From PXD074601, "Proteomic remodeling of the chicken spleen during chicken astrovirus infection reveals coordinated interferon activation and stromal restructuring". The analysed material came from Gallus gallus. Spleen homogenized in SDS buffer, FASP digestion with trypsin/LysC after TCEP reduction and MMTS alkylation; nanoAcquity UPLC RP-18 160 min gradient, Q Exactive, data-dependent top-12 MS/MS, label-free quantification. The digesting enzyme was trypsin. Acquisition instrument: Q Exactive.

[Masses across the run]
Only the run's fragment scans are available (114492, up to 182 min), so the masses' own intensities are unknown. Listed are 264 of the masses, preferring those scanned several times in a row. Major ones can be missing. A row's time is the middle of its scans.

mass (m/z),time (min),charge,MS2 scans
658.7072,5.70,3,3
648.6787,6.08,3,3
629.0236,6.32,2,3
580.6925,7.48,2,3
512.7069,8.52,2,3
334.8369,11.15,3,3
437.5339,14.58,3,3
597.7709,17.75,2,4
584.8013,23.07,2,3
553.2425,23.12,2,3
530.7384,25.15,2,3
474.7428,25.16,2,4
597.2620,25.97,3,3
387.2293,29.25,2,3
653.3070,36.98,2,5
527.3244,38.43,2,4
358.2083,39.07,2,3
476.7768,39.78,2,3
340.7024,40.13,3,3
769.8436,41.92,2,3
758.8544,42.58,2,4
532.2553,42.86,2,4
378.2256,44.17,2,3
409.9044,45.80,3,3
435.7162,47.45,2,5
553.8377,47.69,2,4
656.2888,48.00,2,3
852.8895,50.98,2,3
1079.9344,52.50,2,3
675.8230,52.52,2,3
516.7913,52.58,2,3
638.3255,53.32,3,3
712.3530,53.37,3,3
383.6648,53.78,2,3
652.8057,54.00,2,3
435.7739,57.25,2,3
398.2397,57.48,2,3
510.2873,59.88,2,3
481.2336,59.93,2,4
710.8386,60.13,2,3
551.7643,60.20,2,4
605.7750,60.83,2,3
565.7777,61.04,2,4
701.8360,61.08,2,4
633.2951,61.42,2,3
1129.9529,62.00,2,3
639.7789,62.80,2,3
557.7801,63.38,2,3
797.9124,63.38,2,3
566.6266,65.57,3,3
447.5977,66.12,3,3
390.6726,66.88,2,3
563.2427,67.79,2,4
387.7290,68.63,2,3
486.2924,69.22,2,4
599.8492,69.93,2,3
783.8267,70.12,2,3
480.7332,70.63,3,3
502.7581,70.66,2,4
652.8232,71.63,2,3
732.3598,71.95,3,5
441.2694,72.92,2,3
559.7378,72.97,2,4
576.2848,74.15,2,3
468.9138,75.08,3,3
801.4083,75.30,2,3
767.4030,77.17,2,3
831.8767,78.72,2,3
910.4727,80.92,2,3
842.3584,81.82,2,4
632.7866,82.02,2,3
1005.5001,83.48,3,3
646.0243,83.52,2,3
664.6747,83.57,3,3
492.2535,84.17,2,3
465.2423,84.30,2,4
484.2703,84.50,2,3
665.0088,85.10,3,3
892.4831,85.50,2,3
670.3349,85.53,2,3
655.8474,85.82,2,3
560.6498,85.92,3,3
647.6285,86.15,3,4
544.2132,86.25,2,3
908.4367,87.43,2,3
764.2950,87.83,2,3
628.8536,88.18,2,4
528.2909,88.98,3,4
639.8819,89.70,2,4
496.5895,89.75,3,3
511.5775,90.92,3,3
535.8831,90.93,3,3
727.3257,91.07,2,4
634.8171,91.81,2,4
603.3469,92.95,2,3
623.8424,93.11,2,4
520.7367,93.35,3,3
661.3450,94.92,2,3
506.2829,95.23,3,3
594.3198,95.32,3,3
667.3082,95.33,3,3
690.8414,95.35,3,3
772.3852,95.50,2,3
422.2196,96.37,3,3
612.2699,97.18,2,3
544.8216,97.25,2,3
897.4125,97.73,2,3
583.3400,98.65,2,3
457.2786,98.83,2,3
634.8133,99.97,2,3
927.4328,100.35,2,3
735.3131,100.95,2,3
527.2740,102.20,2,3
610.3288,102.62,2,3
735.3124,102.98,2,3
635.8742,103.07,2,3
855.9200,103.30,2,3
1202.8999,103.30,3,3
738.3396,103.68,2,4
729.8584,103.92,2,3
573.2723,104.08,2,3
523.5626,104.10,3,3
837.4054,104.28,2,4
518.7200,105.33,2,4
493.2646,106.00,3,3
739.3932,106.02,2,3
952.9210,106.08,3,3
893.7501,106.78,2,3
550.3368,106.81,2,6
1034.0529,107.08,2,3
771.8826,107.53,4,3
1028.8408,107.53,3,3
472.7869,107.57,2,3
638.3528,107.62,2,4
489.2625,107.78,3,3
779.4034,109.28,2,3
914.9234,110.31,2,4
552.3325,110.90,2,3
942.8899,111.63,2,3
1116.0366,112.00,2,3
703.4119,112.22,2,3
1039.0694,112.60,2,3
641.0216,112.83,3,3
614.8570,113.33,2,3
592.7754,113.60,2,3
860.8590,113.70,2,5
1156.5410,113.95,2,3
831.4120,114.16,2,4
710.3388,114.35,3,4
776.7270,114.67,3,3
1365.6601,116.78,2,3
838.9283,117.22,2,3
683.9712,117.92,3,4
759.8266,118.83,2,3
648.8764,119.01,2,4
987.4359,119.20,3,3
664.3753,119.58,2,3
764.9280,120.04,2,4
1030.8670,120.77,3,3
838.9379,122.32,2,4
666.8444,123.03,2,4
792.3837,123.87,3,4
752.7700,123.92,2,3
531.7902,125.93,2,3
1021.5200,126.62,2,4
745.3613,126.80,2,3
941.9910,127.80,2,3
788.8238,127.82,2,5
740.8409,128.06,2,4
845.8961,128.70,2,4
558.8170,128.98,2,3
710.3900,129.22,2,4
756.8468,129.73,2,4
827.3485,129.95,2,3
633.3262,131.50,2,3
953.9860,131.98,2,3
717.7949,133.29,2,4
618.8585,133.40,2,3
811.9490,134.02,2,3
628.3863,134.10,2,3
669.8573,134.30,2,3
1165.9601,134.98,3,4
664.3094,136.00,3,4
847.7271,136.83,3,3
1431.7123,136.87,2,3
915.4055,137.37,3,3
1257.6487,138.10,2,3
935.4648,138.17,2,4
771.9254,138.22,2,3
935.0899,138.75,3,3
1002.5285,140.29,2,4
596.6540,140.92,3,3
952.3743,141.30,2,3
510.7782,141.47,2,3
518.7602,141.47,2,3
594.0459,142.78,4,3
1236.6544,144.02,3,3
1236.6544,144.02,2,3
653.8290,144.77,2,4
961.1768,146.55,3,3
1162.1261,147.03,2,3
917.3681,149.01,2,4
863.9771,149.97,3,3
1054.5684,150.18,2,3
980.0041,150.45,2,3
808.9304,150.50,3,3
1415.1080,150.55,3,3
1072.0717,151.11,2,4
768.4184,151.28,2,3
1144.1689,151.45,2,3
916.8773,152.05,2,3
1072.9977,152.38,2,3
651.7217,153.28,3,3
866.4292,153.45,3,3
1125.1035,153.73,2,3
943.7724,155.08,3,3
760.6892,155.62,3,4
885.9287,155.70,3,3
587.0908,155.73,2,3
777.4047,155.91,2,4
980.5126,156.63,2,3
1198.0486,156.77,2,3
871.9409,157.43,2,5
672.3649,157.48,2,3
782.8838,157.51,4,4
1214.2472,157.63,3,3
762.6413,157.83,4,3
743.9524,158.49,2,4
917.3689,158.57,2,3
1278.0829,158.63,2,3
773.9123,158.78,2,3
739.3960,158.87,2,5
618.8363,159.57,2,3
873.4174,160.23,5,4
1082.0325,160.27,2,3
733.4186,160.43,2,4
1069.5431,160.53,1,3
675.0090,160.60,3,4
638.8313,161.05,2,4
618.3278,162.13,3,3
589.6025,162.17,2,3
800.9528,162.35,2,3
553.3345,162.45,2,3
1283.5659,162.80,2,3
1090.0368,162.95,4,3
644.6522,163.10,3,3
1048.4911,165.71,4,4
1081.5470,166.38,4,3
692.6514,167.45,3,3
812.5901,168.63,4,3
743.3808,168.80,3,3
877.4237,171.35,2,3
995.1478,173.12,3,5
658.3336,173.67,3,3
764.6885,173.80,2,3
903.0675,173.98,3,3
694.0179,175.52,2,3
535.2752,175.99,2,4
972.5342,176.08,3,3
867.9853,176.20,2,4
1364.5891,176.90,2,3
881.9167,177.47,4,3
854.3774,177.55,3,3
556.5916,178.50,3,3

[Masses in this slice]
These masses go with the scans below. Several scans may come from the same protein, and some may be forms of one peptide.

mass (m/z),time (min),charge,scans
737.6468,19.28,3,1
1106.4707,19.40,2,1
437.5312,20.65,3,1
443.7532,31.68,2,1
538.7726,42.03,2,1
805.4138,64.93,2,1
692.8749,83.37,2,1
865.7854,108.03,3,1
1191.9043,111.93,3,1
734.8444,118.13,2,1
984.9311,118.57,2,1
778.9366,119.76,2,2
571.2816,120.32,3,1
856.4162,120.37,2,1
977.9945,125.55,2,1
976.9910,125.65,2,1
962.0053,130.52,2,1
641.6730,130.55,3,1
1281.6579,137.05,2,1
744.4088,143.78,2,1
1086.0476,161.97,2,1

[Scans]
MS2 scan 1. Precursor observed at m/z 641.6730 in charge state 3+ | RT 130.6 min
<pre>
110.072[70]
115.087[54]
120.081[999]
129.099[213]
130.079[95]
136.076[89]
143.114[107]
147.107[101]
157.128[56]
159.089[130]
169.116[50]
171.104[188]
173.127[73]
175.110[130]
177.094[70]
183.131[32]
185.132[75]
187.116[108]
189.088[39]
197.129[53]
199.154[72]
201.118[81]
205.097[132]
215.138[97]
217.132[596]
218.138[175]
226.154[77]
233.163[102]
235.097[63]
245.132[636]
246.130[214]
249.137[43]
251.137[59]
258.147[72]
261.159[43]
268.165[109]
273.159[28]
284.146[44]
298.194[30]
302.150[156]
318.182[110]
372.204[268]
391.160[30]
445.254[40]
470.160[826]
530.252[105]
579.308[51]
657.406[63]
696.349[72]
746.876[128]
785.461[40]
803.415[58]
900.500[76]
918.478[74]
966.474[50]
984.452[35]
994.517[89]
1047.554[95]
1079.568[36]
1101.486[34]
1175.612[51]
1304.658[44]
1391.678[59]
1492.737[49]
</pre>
Peak annotations:
| m/z | ion |
|---|---|
| 657.406 | y(5) |
| 785.461 | y(6) +Q |
| 900.500 | y(7) +D |
| 1047.554 | y(8) +F |
| 1175.612 | y(9) +Q |
| 1304.658 | y(10) +E |
| 1391.678 | y(11) +S |
| 696.349 | y(11)++ |
| 1492.737 | y(12) +T |
| 746.876 | y(12)++ |
| 803.415 | y(13)++ +L |
| 318.182 | b(3) +LGF |
| 226.154 | y(2)-H2O |
| 579.308 | y(9)-H2O++ |
| 391.160 | internal QFD |
| 120.081 | immonium F |
| 159.089 | immonium W |
Possible peptides:
1. LGFLTSEQFDQWVKPK	0.99
Source protein: Fumarate hydratase, mitochondrial (FH, A0A8V0Y9B0)

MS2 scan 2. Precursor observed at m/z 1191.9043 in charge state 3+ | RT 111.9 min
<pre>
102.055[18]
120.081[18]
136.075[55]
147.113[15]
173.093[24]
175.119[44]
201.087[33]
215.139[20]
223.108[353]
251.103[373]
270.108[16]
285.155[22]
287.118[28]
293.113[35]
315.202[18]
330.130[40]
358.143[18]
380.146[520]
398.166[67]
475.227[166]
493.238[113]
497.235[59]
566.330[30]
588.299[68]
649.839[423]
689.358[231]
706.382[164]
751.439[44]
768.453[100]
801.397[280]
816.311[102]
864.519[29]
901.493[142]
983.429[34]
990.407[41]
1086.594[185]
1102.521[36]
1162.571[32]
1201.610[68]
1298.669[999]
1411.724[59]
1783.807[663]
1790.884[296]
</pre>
Peak annotations: no ion series assigned
Possible peptides: none found

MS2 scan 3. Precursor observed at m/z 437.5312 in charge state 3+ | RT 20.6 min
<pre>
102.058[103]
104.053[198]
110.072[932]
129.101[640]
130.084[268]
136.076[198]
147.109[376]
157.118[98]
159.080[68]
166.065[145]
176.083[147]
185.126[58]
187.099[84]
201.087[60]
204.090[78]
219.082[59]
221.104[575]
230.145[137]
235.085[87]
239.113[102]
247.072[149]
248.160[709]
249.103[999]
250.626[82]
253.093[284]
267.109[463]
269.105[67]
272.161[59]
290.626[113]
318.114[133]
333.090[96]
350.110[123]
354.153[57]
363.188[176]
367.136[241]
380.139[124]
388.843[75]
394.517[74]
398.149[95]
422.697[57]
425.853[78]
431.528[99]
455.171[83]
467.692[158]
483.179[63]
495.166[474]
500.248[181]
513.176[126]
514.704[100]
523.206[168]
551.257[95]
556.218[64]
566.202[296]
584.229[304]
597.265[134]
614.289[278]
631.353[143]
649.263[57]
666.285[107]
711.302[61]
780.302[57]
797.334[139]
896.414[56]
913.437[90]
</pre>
Peak annotations:
| m/z | ion |
|---|---|
| 248.160 | y(2) +TK |
| 363.188 | y(3) +D |
| 500.248 | y(4) +H |
| 250.626 | y(4)++ |
| 614.289 | y(5) +N |
| 913.437 | y(8) +DAI |
| 394.517 | y(10)+++ +HM |
| 267.109 | b(2) +EH |
| 398.149 | b(3) +M |
| 513.176 | b(4) +D |
| 129.101 | y(1)-H2O |
| 130.084 | y(1)-NH3 |
| 597.265 | y(5)-NH3 |
| 896.414 | y(8)-NH3 |
| 380.139 | b(3)-H2O |
| 495.166 | b(4)-H2O |
| 566.202 | b(5)-H2O |
| 523.206 | b(9)-H2O++ |
| 239.113 | a(2) |
| 431.528 | prec-H2O+++ |
| 253.093 | internal HD |
| 269.105 | internal HM |
| 318.114 | internal MDA |
| 367.136 | internal NHD |
| 455.171 | internal HMDA |
| 104.053 | immonium M |
| 110.072 | immonium H |
Possible peptides:
1. EHMDAINHDTK	0.99
Source protein: Structural maintenance of chromosomes protein (SMC3, Q8AWB8)

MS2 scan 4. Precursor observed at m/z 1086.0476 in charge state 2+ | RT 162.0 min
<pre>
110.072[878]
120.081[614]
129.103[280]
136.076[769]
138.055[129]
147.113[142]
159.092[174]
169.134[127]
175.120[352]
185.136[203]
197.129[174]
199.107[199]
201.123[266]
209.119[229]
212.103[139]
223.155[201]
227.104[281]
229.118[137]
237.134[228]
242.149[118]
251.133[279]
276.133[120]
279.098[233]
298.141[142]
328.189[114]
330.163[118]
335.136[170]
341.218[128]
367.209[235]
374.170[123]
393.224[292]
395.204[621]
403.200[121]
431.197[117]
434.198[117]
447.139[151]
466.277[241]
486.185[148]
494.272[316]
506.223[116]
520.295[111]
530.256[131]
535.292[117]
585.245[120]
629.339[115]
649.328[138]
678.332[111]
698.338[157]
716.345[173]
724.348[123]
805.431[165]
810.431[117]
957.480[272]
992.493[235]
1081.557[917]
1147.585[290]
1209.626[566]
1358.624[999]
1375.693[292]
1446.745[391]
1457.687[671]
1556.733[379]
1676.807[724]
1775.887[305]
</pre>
Peak annotations:
| m/z | ion |
|---|---|
| 175.120 | y(1) +R |
| 520.295 | y(4) +TLM |
| 649.328 | y(5) +E |
| 1147.585 | y(9) |
| 1375.693 | y(11) +DL |
| 1446.745 | y(12) +A |
| 1676.807 | y(14) +TE |
| 1775.887 | y(15) +V |
| 992.493 | y(17)++ +AH |
| 395.204 | b(4) |
| 494.272 | b(5) +V |
| 724.348 | b(7) +TE |
| 367.209 | a(4) |
| 466.277 | a(5) |
| 330.163 | internal VTE |
| 110.072 | immonium H |
| 120.081 | immonium F |
Possible peptides:
1. SVAHVTEADLFHTIETLMR selected as M+1	0.99
Source protein: CCR4-NOT transcription complex subunit 1 (CNOT1, A0A8V0ZE30)

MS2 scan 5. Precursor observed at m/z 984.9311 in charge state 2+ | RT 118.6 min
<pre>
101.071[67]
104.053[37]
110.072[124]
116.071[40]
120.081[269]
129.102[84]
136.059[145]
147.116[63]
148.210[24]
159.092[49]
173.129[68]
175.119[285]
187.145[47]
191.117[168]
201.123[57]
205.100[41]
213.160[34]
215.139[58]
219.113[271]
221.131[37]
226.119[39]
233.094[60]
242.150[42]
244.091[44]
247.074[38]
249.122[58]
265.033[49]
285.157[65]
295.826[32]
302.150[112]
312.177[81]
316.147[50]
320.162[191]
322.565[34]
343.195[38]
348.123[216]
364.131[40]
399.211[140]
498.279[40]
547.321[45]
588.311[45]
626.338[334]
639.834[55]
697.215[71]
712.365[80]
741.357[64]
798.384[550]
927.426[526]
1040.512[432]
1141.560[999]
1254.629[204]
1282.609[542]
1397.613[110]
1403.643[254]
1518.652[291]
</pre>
Peak annotations:
| m/z | ion |
|---|---|
| 175.119 | y(1) +R |
| 312.177 | y(2) +H |
| 399.211 | y(3) +S |
| 498.279 | y(4) +V |
| 626.338 | y(5) +Q |
| 741.357 | y(6) +D |
| 798.384 | y(7) +G |
| 927.426 | y(8) +E |
| 1040.512 | y(9) +L |
| 1141.560 | y(10) +T |
| 1403.643 | y(12) +C[Methylthio]I |
| 1518.652 | y(13) +D |
| 219.113 | b(2) +AF |
| 320.162 | b(3) +T |
| 302.150 | b(3)-H2O |
| 697.215 | b(6)-H2O |
| 191.117 | a(2) |
| 187.145 | internal IT-CO |
| 205.100 | internal TM-CO |
| 215.139 | internal IT |
| 221.131 | internal FT-CO |
| 233.094 | internal TM |
| 244.091 | internal DQ |
| 247.074 | internal MD |
| 249.122 | internal FT |
| 265.033 | internal DC[Methylthio] |
| 348.123 | internal TMD |
| 101.071 | immonium Q |
| 104.053 | immonium M |
| 110.072 | immonium H |
| 120.081 | immonium F |
Possible peptides:
1. AFTMDC[Methylthio]ITLEGDQVSHR	0.99
Source protein: Structural maintenance of chromosomes protein (SMC3, Q8AWB8)

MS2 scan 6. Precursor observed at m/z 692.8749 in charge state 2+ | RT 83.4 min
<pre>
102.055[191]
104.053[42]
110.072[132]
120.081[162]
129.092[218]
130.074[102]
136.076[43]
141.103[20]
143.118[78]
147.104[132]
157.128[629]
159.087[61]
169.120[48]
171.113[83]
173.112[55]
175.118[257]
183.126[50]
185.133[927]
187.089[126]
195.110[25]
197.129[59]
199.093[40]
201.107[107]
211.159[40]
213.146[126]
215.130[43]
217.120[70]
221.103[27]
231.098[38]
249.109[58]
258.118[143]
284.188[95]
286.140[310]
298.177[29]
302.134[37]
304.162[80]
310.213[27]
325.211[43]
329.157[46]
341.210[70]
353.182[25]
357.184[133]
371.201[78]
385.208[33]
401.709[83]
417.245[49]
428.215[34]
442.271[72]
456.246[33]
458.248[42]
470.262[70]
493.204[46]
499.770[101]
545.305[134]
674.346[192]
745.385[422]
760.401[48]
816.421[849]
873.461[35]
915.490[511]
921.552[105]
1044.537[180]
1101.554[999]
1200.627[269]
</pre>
Peak annotations:
| m/z | ion |
|---|---|
| 175.118 | y(1) +R |
| 304.162 | y(2) +E |
| 417.245 | y(3) +L |
| 545.305 | y(4) +Q |
| 674.346 | y(5) +E |
| 745.385 | y(6) +A |
| 816.421 | y(7) +A |
| 915.490 | y(8) +V |
| 458.248 | y(8)++ |
| 1044.537 | y(9) +E |
| 1101.554 | y(10) +G |
| 1200.627 | y(11) +V |
| 470.262 | b(5) |
| 143.118 | internal VA-CO |
| 171.113 | internal VA |
| 286.140 | internal VGE |
| 385.208 | internal VGEV |
| 102.055 | immonium E |
Possible peptides:
1. ALVGEVAAEQLER	0.99
Source protein: Mannose-6-phosphate isomerase (MPI, A0A1D5Q008)

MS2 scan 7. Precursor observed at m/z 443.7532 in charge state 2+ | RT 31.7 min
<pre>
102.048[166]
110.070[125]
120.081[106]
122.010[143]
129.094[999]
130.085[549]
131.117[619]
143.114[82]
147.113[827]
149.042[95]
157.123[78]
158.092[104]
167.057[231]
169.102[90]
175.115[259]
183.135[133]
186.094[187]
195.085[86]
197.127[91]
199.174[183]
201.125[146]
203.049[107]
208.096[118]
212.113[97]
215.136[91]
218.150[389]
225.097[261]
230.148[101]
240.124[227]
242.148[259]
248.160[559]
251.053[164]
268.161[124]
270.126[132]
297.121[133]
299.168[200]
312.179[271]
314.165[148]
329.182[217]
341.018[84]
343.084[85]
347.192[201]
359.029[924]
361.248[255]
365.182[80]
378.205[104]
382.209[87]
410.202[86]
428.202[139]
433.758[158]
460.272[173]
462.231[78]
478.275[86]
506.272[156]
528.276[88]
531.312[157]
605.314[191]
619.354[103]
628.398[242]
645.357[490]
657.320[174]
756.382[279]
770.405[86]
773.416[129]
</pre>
Peak annotations:
| m/z | ion |
|---|---|
| 147.113 | y(1) +K |
| 218.150 | y(2) +A |
| 347.192 | y(3) +E |
| 460.272 | y(4) +L |
| 531.312 | y(5) +A |
| 645.357 | y(6) +N |
| 773.416 | y(7) +Q |
| 242.148 | b(2) +LQ |
| 130.085 | y(1)-NH3 |
| 201.125 | y(2)-NH3 |
| 329.182 | y(3)-H2O |
| 756.382 | y(7)-NH3 |
| 378.205 | y(7)-H2O++ |
| 410.202 | b(4)-NH3 |
Possible peptides:
1. LQNALEAK	0.99
Source protein: Fumarate hydratase, mitochondrial (FH, A0A8V0Y9B0)

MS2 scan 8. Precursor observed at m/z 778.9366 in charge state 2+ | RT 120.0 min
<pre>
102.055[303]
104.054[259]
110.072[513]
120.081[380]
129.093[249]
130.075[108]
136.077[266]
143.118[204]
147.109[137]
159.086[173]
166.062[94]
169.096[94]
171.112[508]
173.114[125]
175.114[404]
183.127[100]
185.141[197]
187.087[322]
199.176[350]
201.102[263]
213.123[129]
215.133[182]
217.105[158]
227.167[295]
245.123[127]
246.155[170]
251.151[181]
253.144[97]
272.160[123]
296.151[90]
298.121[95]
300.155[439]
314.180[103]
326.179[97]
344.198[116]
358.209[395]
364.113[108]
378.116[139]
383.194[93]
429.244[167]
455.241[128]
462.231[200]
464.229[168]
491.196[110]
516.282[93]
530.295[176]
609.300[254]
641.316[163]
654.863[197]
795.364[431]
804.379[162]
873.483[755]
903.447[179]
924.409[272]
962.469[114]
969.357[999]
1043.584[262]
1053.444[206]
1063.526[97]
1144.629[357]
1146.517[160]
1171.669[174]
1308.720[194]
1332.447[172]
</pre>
Peak annotations:
| m/z | ion |
|---|---|
| 358.209 | y(3) +PNK |
| 429.244 | y(4) +A |
| 530.295 | y(5) +T |
| 873.483 | y(8) +PFV |
| 1043.584 | y(10) +GL |
| 1144.629 | y(11) +T |
| 171.112 | b(2) +VA |
| 300.155 | b(3) +E |
| 143.118 | a(2) |
| 272.160 | a(3) |
| 344.198 | internal PFV |
| 516.282 | internal PFVTA |
| 102.055 | immonium E |
| 120.081 | immonium F |
Possible peptides:
1. VAELTGLPFVTAPNK	0.99
Source protein: Fumarate hydratase, mitochondrial (FH, A0A8V0Y9B0)
Looks chimeric with: AFVHWYVGEGMEEGEFSEAR [z=3] - y(2) 246.155, b(4) 455.241, y(4) 462.231, y(5) 609.300, b(5) 641.316, y(7) 795.364, b(6) 804.379, b(7) 903.447, y(8) 924.409, y(9) 1053.444

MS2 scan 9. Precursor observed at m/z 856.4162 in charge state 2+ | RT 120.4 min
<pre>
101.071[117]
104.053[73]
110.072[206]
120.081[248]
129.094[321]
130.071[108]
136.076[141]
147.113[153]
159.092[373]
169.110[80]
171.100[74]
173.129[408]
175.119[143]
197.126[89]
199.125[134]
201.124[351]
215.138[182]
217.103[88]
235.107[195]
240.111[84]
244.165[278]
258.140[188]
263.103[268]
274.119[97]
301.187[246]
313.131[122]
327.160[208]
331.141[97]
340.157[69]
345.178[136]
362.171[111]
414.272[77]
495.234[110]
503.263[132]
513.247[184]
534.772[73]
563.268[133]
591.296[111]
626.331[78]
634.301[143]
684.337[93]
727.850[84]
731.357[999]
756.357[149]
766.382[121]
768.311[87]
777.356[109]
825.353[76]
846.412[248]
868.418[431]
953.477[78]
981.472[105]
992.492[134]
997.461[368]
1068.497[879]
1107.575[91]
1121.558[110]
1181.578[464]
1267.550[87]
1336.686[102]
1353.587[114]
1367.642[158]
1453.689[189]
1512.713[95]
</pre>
Peak annotations:
| m/z | ion |
|---|---|
| 147.113 | y(1) +K |
| 244.165 | y(2) +P |
| 301.187 | y(3) +G |
| 414.272 | y(4) +L |
| 563.268 | y(5) +C[Methylthio] |
| 634.301 | y(6) +A |
| 731.357 | y(7) +P |
| 868.418 | y(8) +H |
| 997.461 | y(9) +E |
| 1068.497 | y(10) +A |
| 1181.578 | y(11) +L |
| 591.296 | y(11)++ |
| 1367.642 | y(12) +W |
| 684.337 | y(12)++ |
| 727.850 | y(13)++ +S |
| 756.357 | y(14)++ +G |
| 201.124 | b(2) +SL |
| 345.178 | b(4) +GS |
| 981.472 | b(9) |
| 513.247 | b(5)-H2O |
| 626.331 | b(6)-H2O |
| 173.129 | a(2) |
| 274.119 | internal SW |
| 313.131 | internal GSW-H2O |
| 331.141 | internal GSW |
| 110.072 | immonium H |
| 159.092 | immonium W |
Possible peptides:
1. SLGSWLAEHPAC[Methylthio]LGPK	0.99
Source protein: Mannose-6-phosphate isomerase (MPI, A0A1D5Q008)

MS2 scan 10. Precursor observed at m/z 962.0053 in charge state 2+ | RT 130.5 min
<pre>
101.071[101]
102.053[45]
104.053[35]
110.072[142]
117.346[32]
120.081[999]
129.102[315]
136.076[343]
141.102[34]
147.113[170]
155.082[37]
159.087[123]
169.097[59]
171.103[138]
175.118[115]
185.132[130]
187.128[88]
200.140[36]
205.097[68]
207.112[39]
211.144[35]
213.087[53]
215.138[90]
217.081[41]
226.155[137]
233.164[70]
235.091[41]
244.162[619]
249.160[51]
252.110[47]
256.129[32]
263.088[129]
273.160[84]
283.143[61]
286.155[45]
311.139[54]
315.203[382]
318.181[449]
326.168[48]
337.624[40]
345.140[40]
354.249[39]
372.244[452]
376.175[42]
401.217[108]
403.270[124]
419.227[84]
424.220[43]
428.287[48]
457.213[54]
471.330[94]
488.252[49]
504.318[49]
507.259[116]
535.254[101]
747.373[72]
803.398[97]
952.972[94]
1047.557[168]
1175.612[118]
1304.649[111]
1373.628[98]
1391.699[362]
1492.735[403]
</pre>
Same neutral mass as scan 1, in a different charge state and at about the same time. The peaks in common include that scan's b(3), y(8), y(9), y(10), y(11), y(12) and y(13)++.
Peak annotations:
| m/z | ion |
|---|---|
| 147.113 | y(1) +K |
| 244.162 | y(2) +P |
| 471.330 | y(4) +VK |
| 1047.557 | y(8) |
| 1175.612 | y(9) +Q |
| 1304.649 | y(10) +E |
| 1391.699 | y(11) +S |
| 1492.735 | y(12) +T |
| 803.398 | y(13)++ +L |
| 318.181 | b(3) +LGF |
| 129.102 | y(1)-H2O |
| 226.155 | y(2)-H2O |
| 354.249 | y(3)-H2O |
| 205.097 | internal GF |
| 215.138 | internal LT |
| 217.081 | internal SE |
| 286.155 | internal WV |
| 345.140 | internal SEQ |
| 419.227 | internal GFLT |
| 101.071 | immonium Q |
| 120.081 | immonium F |
Possible peptides:
1. LGFLTSEQFDQWVKPK	0.99
Source protein: Fumarate hydratase, mitochondrial (FH, A0A8V0Y9B0)

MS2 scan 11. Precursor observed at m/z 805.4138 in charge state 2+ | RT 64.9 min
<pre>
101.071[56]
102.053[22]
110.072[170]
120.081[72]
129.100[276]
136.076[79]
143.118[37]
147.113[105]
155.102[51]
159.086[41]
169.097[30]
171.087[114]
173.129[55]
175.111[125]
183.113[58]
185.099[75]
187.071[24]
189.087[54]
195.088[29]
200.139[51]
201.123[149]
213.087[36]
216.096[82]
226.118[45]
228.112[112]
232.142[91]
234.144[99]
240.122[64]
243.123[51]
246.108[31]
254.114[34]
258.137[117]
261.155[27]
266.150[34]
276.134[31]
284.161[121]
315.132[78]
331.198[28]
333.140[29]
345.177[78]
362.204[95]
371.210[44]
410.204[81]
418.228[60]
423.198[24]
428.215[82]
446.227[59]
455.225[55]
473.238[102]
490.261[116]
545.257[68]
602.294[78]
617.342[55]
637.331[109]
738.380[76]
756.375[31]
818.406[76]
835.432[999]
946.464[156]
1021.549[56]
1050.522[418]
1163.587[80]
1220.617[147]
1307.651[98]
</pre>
Peak annotations:
| m/z | ion |
|---|---|
| 147.113 | y(1) +K |
| 234.144 | y(2) +S |
| 362.204 | y(3) +Q |
| 490.261 | y(4) +Q |
| 637.331 | y(5) +F |
| 738.380 | y(6) +T |
| 835.432 | y(7) +P |
| 1050.522 | y(9) +SQ |
| 1163.587 | y(10) +L |
| 1220.617 | y(11) +G |
| 1307.651 | y(12) +S |
| 201.123 | b(2) +LS |
| 446.227 | b(5) +TSG |
| 345.177 | y(3)-NH3 |
| 473.238 | y(4)-NH3 |
| 818.406 | y(7)-NH3 |
| 946.464 | y(8)-NH3 |
| 602.294 | y(11)-NH3++ |
| 183.113 | b(2)-H2O |
| 284.161 | b(3)-H2O |
| 428.215 | b(5)-H2O |
| 173.129 | a(2) |
| 418.228 | a(5) |
| 189.087 | internal ST |
| 216.096 | internal SQ |
| 226.118 | internal QP |
| 246.108 | internal TSG |
| 276.134 | internal FQ |
| 333.140 | internal STSG |
| 101.071 | immonium Q |
| 120.081 | immonium F |
Possible peptides:
1. LSTSGLSQPTFQQSK selected as M+1	0.99
Source protein: CCR4-NOT transcription complex subunit 1 (CNOT1, A0A8V0ZE30)

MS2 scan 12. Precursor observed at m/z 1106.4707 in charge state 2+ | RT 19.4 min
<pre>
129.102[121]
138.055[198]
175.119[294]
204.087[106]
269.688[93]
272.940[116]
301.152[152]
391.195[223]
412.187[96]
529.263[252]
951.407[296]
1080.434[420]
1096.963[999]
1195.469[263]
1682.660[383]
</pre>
Peak annotations:
| m/z | ion |
|---|---|
| 175.119 | y(1) +R |
| 391.195 | y(3) +SE |
| 951.407 | y(9) |
| 1080.434 | y(10) +E |
| 1195.469 | y(11) +D |
| 1682.660 | y(16) |
| 301.152 | b(3) +KGD |
| 529.263 | b(5) +VE |
| 1096.963 | prec-H2O++ |
Possible peptides:
1. KGDVEGSQSQDEGEGSTESER selected as M+1	0.90
Source protein: Structural maintenance of chromosomes protein (SMC3, Q8AWB8)

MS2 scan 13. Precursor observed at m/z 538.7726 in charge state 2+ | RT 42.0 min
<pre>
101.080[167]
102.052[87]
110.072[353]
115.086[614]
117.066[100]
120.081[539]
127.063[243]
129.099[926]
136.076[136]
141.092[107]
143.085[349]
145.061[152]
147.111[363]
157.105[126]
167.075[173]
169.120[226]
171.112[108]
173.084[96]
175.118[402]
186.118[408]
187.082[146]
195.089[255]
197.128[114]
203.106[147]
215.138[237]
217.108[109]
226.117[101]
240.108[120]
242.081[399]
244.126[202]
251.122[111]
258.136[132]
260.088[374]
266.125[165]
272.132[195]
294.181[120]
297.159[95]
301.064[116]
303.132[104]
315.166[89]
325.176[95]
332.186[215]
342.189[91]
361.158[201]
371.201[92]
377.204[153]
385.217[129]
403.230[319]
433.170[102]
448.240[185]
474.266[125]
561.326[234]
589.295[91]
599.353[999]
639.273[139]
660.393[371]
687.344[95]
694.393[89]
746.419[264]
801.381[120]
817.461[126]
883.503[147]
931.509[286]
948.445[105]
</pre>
Peak annotations:
| m/z | ion |
|---|---|
| 147.111 | y(1) +K |
| 403.230 | y(4) +AGQ |
| 599.353 | y(6) +PV |
| 746.419 | y(7) +F |
| 817.461 | y(8) +A |
| 145.061 | b(2) +GS |
| 260.088 | b(3) +D |
| 315.166 | y(3)-NH3 |
| 242.081 | b(3)-H2O |
| 117.066 | a(2) |
| 120.081 | immonium F |
Possible peptides:
1. GSDAFPVAGQK	0.99
Source protein: UV excision repair protein RAD23 (RAD23A, A0A8V0XK64)

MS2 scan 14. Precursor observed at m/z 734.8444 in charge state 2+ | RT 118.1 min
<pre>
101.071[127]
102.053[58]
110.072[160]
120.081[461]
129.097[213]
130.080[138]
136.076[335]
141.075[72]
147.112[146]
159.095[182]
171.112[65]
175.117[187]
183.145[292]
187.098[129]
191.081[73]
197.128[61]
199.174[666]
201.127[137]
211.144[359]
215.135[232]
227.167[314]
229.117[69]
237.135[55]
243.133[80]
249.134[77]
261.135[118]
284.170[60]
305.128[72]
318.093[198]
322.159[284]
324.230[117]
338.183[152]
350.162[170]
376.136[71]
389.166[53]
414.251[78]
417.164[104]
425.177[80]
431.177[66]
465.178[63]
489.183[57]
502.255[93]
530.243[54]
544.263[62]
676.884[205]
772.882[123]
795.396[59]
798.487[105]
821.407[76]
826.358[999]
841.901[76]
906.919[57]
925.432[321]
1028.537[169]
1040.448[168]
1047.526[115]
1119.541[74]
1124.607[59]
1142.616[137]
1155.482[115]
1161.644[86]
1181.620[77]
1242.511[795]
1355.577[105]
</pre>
Peak annotations:
| m/z | ion |
|---|---|
| 175.117 | y(1) +R |
| 338.183 | y(2) +Y |
| 826.358 | y(6) |
| 925.432 | y(7) +V |
| 1040.448 | y(8) +D |
| 1155.482 | y(9) +D |
| 1242.511 | y(10) +S |
| 1355.577 | y(11) +L |
| 544.263 | b(5) |
| 318.093 | internal SDD |
| 417.164 | internal SDDV |
| 431.177 | internal LSDD |
| 489.183 | internal PIC[Methylthio]E |
| 136.076 | immonium Y |
Possible peptides:
1. ILSDDVPIC[Methylthio]EYR	0.99
Source protein: UV excision repair protein RAD23 (RAD23A, A0A8V0XK64)

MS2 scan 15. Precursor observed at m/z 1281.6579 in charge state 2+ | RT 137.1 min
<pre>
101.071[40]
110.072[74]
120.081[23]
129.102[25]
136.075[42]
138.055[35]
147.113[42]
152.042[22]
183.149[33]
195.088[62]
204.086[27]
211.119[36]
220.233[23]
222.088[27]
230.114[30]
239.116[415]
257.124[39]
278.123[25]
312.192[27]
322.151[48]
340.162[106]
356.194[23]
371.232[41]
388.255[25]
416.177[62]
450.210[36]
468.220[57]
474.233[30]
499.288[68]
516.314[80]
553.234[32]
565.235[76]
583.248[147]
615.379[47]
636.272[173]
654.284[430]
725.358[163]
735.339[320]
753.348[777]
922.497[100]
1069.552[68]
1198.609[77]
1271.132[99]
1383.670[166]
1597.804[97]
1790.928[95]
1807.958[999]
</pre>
Peak annotations:
| m/z | ion |
|---|---|
| 147.113 | y(1) +K |
| 388.255 | y(3) +QI |
| 516.314 | y(4) +Q |
| 615.379 | y(5) +V |
| 922.497 | y(8) +SGY |
| 1198.609 | y(10) +EF |
| 1807.958 | y(16) |
| 239.116 | b(2) +TH |
| 340.162 | b(3) +T |
| 468.220 | b(4) +Q |
| 583.248 | b(5) +D |
| 654.284 | b(6) +A |
| 753.348 | b(7) +V |
| 129.102 | y(1)-H2O |
| 371.232 | y(3)-NH3 |
| 499.288 | y(4)-NH3 |
| 1790.928 | y(16)-NH3 |
| 322.151 | b(3)-H2O |
| 450.210 | b(4)-H2O |
| 565.235 | b(5)-H2O |
| 636.272 | b(6)-H2O |
| 735.339 | b(7)-H2O |
| 211.119 | a(2) |
| 725.358 | a(7) |
| 230.114 | internal TQ |
| 257.124 | internal QQ |
| 312.192 | internal PLT |
| 356.194 | internal VQQ |
| 416.177 | internal TQDA |
| 101.071 | immonium Q |
| 110.072 | immonium H |
| 120.081 | immonium F |
| 136.075 | immonium Y |
Possible peptides:
1. THTQDAVPLTLGQEFSGYVQQIK selected as M+2	0.99
Source protein: Fumarate hydratase, mitochondrial (FH, A0A8V0Y9B0)

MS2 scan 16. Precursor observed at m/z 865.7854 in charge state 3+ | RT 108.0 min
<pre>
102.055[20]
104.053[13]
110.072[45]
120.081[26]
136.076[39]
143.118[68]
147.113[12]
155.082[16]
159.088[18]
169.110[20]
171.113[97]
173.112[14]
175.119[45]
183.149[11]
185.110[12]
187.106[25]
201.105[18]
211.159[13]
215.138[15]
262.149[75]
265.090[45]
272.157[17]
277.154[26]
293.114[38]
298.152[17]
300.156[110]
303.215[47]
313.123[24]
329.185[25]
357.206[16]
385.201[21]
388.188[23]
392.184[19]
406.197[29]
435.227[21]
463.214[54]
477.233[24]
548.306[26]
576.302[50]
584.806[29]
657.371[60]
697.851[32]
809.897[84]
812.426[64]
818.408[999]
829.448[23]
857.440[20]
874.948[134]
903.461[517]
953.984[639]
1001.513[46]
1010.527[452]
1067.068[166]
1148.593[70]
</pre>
Peak annotations:
| m/z | ion |
|---|---|
| 175.119 | y(1) +R |
| 262.149 | y(2) +S |
| 812.426 | y(7) |
| 584.806 | y(10)++ +AER |
| 697.851 | y(12)++ +PE |
| 818.408 | y(15)++ +PGS |
| 874.948 | y(16)++ +I |
| 903.461 | y(17)++ +G |
| 953.984 | y(18)++ +T |
| 1010.527 | y(19)++ +L |
| 1067.068 | y(20)++ +L |
| 1148.593 | y(21)++ +Y |
| 171.113 | b(2) +AV |
| 300.156 | b(3) +E |
| 463.214 | b(4) +Y |
| 576.302 | b(5) +L |
| 809.897 | y(15)-NH3++ |
| 1001.513 | y(19)-H2O++ |
| 829.448 | b(8)-H2O |
| 143.118 | a(2) |
| 272.157 | a(3) |
| 435.227 | a(4) |
| 548.306 | a(5) |
| 155.082 | internal PG |
| 215.138 | internal LT |
| 277.154 | internal YL |
| 293.114 | internal EY |
| 388.188 | internal EYL-H2O |
| 392.184 | internal VEY |
| 406.197 | internal EYL |
| 102.055 | immonium E |
| 136.076 | immonium Y |
Possible peptides:
1. AVEYLLTGIPGSPEAERPPVQESR	0.99
Source protein: UV excision repair protein RAD23 (RAD23A, A0A8V0XK64)

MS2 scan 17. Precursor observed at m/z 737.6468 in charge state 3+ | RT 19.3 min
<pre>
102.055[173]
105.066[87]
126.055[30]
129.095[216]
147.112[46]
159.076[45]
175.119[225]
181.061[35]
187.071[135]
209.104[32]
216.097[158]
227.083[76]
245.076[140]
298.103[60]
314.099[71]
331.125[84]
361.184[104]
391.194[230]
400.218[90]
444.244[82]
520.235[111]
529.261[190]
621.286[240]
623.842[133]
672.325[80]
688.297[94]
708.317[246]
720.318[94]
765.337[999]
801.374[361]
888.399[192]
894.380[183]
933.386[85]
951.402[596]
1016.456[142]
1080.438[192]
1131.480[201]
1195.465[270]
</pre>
Peak annotations:
| m/z | ion |
|---|---|
| 175.119 | y(1) +R |
| 391.194 | y(3) +SE |
| 520.235 | y(4) +E |
| 621.286 | y(5) +T |
| 708.317 | y(6) +S |
| 765.337 | y(7) +G |
| 894.380 | y(8) +E |
| 951.402 | y(9) +G |
| 1080.438 | y(10) +E |
| 1195.465 | y(11) +D |
| 400.218 | b(4) |
| 529.261 | b(5) +E |
| 801.374 | b(8) +GSQ |
| 888.399 | b(9) +S |
| 1016.456 | b(10) +Q |
| 1131.480 | b(11) +D |
| 933.386 | y(9)-H2O |
| 159.076 | internal EG-CO |
| 187.071 | internal EG |
| 216.097 | internal SQ |
| 245.076 | internal DE |
| 331.125 | internal SQD |
| 102.055 | immonium E |
Possible peptides:
1. KGDVEGSQSQDEGEGSTESER	0.99
Source protein: Structural maintenance of chromosomes protein (SMC3, Q8AWB8)

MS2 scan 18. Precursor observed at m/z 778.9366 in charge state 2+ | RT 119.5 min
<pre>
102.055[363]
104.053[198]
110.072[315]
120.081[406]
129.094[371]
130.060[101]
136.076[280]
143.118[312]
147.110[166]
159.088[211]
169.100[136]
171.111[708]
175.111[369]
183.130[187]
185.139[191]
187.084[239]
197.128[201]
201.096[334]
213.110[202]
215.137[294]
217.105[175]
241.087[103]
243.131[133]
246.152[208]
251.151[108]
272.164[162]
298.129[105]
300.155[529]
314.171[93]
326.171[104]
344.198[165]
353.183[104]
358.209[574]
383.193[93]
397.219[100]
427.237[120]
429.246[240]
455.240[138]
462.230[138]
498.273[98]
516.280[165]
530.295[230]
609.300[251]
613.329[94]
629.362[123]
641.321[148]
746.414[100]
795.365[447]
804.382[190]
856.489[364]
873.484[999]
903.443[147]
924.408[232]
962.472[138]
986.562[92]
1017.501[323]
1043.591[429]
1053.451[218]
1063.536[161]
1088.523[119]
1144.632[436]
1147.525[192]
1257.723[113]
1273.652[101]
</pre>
Same precursor as scan 8. The peaks in common include scan 8's b(2), b(3), y(3), y(4), y(5), y(8), y(10) and y(11).
Peak annotations:
| m/z | ion |
|---|---|
| 358.209 | y(3) +PNK |
| 429.246 | y(4) +A |
| 530.295 | y(5) +T |
| 629.362 | y(6) +V |
| 873.484 | y(8) +PF |
| 986.562 | y(9) +L |
| 1043.591 | y(10) +G |
| 1144.632 | y(11) +T |
| 1257.723 | y(12) +L |
| 171.111 | b(2) +VA |
| 300.155 | b(3) +E |
| 143.118 | a(2) |
| 272.164 | a(3) |
| 314.171 | internal AEL |
| 344.198 | internal PFV |
| 516.280 | internal PFVTA |
| 102.055 | immonium E |
| 120.081 | immonium F |
Possible peptides:
1. VAELTGLPFVTAPNK	0.99
Source protein: Fumarate hydratase, mitochondrial (FH, A0A8V0Y9B0)
Looks chimeric with: AFVHWYVGEGMEEGEFSEAR [z=3] - b(4) 455.240, y(4) 462.230, y(5) 609.300, b(5) 641.321, y(7) 795.365, b(6) 804.382, y(8) 924.408, y(9) 1053.451

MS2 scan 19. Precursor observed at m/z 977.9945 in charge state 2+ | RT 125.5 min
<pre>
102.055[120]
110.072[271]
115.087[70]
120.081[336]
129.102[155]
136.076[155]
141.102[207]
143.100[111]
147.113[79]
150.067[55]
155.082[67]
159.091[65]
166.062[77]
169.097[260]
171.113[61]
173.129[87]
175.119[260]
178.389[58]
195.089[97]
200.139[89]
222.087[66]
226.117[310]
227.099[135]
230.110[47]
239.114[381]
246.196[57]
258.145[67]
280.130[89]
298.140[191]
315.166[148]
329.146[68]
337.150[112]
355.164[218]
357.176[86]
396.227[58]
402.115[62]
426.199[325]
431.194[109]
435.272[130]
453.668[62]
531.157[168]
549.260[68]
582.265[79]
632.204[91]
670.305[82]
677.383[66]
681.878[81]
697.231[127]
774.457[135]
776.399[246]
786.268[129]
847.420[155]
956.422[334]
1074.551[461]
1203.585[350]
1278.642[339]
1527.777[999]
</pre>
Peak annotations:
| m/z | ion |
|---|---|
| 175.119 | y(1) +R |
| 435.272 | y(3) +FL |
| 774.457 | y(6) +PLE |
| 1074.551 | y(9) +GEN |
| 1527.777 | y(13) |
| 169.097 | b(2) +AP |
| 298.140 | b(3) +E |
| 426.199 | b(4) +Q |
| 280.130 | b(3)-H2O |
| 141.102 | a(2) |
| 226.117 | internal QP |
| 337.150 | internal PEQ-H2O |
| 355.164 | internal PEQ |
| 357.176 | internal QVE |
| 102.055 | immonium E |
| 120.081 | immonium F |
Possible peptides:
1. APEQPQVEGENPLEFLR selected as M+2	0.99
Source protein: UV excision repair protein RAD23 (RAD23A, A0A8V0XK64)

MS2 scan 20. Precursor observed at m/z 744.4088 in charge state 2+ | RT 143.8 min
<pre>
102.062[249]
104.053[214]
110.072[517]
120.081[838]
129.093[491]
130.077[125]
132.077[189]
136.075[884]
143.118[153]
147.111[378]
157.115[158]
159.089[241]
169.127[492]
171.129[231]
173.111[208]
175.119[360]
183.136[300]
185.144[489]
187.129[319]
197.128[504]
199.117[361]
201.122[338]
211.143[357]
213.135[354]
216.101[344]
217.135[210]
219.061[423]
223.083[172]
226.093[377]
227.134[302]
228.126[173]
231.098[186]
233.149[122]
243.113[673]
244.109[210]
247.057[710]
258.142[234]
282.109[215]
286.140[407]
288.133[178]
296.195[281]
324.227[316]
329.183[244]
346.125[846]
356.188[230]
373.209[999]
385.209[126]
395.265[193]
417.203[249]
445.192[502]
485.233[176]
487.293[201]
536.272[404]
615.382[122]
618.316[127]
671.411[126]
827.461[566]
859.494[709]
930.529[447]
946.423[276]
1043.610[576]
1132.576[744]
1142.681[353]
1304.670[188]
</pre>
Peak annotations:
| m/z | ion |
|---|---|
| 147.111 | y(1) +K |
| 373.209 | y(3) +PE |
| 536.272 | y(4) +Y |
| 859.494 | y(7) +PLL |
| 930.529 | y(8) +A |
| 1043.610 | y(9) +L |
| 1142.681 | y(10) +V |
| 247.057 | b(2) +C[Methylthio]P |
| 346.125 | b(3) +V |
| 445.192 | b(4) +V |
| 258.142 | y(2)-H2O |
| 219.061 | a(2) |
| 296.195 | internal PVV |
| 324.227 | internal PLL |
| 395.265 | internal LAPL |
| 487.293 | internal PLLY |
| 136.075 | immonium Y |
Possible peptides:
1. C[Methylthio]PVVLAPLLYPEK	0.90
Source protein: CCR4-NOT transcription complex subunit 1 (CNOT1, A0A8V0ZE30)

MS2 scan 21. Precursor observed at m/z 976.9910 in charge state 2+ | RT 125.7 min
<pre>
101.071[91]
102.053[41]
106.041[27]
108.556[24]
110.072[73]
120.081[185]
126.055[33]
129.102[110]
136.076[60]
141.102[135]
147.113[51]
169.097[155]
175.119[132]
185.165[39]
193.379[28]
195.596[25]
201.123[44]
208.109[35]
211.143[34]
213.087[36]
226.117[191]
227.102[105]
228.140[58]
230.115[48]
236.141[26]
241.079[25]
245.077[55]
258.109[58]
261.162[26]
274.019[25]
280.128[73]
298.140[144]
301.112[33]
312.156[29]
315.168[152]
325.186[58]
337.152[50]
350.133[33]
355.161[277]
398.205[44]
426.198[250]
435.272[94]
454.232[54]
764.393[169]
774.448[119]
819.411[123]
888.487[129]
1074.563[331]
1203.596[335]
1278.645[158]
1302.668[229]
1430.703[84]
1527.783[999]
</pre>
Peak annotations:
| m/z | ion |
|---|---|
| 175.119 | y(1) +R |
| 435.272 | y(3) +FL |
| 774.448 | y(6) +PLE |
| 888.487 | y(7) +N |
| 1074.563 | y(9) +GE |
| 1203.596 | y(10) +E |
| 1302.668 | y(11) +V |
| 1527.783 | y(13) +PQ |
| 764.393 | y(13)++ |
| 169.097 | b(2) +AP |
| 298.140 | b(3) +E |
| 426.198 | b(4) +Q |
| 819.411 | y(14)-H2O++ |
| 280.128 | b(3)-H2O |
| 141.102 | a(2) |
| 398.205 | a(4) |
| 211.143 | internal PL |
| 226.117 | internal QP |
| 227.102 | internal PE |
| 230.115 | internal EQ-CO |
| 258.109 | internal EQ |
| 301.112 | internal GEN |
| 325.186 | internal PQV |
| 337.152 | internal PEQ-H2O |
| 355.161 | internal PEQ |
| 454.232 | internal PQVE |
| 101.071 | immonium Q |
| 120.081 | immonium F |
Possible peptides:
1. APEQPQVEGENPLEFLR	0.99
Source protein: UV excision repair protein RAD23 (RAD23A, A0A8V0XK64)

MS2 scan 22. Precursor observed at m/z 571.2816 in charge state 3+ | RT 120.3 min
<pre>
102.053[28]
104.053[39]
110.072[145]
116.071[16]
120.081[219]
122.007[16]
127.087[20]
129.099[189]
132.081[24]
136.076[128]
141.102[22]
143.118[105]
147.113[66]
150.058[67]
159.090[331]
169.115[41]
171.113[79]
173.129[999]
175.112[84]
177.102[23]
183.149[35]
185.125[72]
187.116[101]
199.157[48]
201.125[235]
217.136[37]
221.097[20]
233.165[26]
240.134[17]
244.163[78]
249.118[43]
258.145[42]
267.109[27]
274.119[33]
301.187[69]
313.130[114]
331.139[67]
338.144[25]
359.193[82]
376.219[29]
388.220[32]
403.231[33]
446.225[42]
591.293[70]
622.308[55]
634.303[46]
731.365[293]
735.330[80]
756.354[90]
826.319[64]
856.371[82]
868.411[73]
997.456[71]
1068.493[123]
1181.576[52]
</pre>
Same neutral mass as scan 9, at another charge and at about the same time. Shared peaks include that scan's y(6), y(7), y(8), y(9), y(10), y(11), y(11)++ and y(14)++.
Peak annotations:
| m/z | ion |
|---|---|
| 147.113 | y(1) +K |
| 244.163 | y(2) +P |
| 301.187 | y(3) +G |
| 634.303 | y(6) +AC[Methylthio]L |
| 731.365 | y(7) +P |
| 868.411 | y(8) +H |
| 997.456 | y(9) +E |
| 1068.493 | y(10) +A |
| 1181.576 | y(11) +L |
| 591.293 | y(11)++ |
| 756.354 | y(14)++ +GSW |
| 201.125 | b(2) +SL |
| 258.145 | b(3) +G |
| 240.134 | b(3)-H2O |
| 173.129 | a(2) |
| 143.118 | internal LG-CO |
| 171.113 | internal LG |
| 267.109 | internal EH |
| 274.119 | internal SW |
| 313.130 | internal GSW-H2O |
| 331.139 | internal GSW |
| 338.144 | internal AEH |
| 102.053 | immonium E |
| 110.072 | immonium H |
| 159.090 | immonium W |
Possible peptides:
1. SLGSWLAEHPAC[Methylthio]LGPK	0.99
Source protein: Mannose-6-phosphate isomerase (MPI, A0A1D5Q008)

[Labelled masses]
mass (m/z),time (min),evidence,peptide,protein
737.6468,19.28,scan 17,KGDVEGSQSQDEGEGSTESER,SMC3
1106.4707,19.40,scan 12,KGDVEGSQSQDEGEGSTESER selected as M+1,SMC3
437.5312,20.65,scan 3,EHMDAINHDTK,SMC3
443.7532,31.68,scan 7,LQNALEAK,"Fumarate hydratase, mitochondrial (A0A8V0Y9B0)"
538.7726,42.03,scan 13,GSDAFPVAGQK,RAD23A
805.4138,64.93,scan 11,LSTSGLSQPTFQQSK selected as M+1,CNOT1
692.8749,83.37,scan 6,ALVGEVAAEQLER,MPI
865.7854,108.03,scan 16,AVEYLLTGIPGSPEAERPPVQESR,RAD23A
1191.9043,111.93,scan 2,unknown,-
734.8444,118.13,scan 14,ILSDDVPIC[Methylthio]EYR,RAD23A
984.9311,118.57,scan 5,AFTMDC[Methylthio]ITLEGDQVSHR,SMC3
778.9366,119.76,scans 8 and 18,VAELTGLPFVTAPNK,"Fumarate hydratase, mitochondrial (A0A8V0Y9B0)"
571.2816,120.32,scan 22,SLGSWLAEHPAC[Methylthio]LGPK,MPI
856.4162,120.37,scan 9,SLGSWLAEHPAC[Methylthio]LGPK,MPI
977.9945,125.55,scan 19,APEQPQVEGENPLEFLR selected as M+2,RAD23A
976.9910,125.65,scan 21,APEQPQVEGENPLEFLR,RAD23A
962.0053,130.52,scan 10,LGFLTSEQFDQWVKPK,"Fumarate hydratase, mitochondrial (A0A8V0Y9B0)"
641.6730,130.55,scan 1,LGFLTSEQFDQWVKPK,"Fumarate hydratase, mitochondrial (A0A8V0Y9B0)"
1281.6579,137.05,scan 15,THTQDAVPLTLGQEFSGYVQQIK selected as M+2,"Fumarate hydratase, mitochondrial (A0A8V0Y9B0)"
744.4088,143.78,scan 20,C[Methylthio]PVVLAPLLYPEK,CNOT1
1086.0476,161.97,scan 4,SVAHVTEADLFHTIETLMR selected as M+1,CNOT1

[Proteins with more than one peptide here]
- Scans 1, 7, 8, 10, 15 and 18: 4 peptides of Fumarate hydratase, mitochondrial (FH, A0A8V0Y9B0). These scans cover residues 211-218, 231-253, 294-308 and 487-502 of its 508 residues.
- Scans 3, 5, 12 and 17: 3 peptides of Structural maintenance of chromosomes protein (SMC3, Q8AWB8). These scans cover residues 645-661, 910-920 and 1059-1079 of its 1217 residues.
- Scans 4, 11 and 20: 3 peptides of CCR4-NOT transcription complex subunit 1 (CNOT1, A0A8V0ZE30). These scans cover residues 219-231, 809-823 and 1776-1794 of its 2377 residues.
- Scans 6, 9 and 22: 2 peptides of Mannose-6-phosphate isomerase (MPI, A0A1D5Q008). These scans cover residues 70-85 and 169-181 of its 423 residues.
- Scans 13, 14, 16, 19 and 21: 4 peptides of UV excision repair protein RAD23 (RAD23A, A0A8V0XK64). These scans cover residues 37-47, 54-65 and 195-235 of its 359 residues.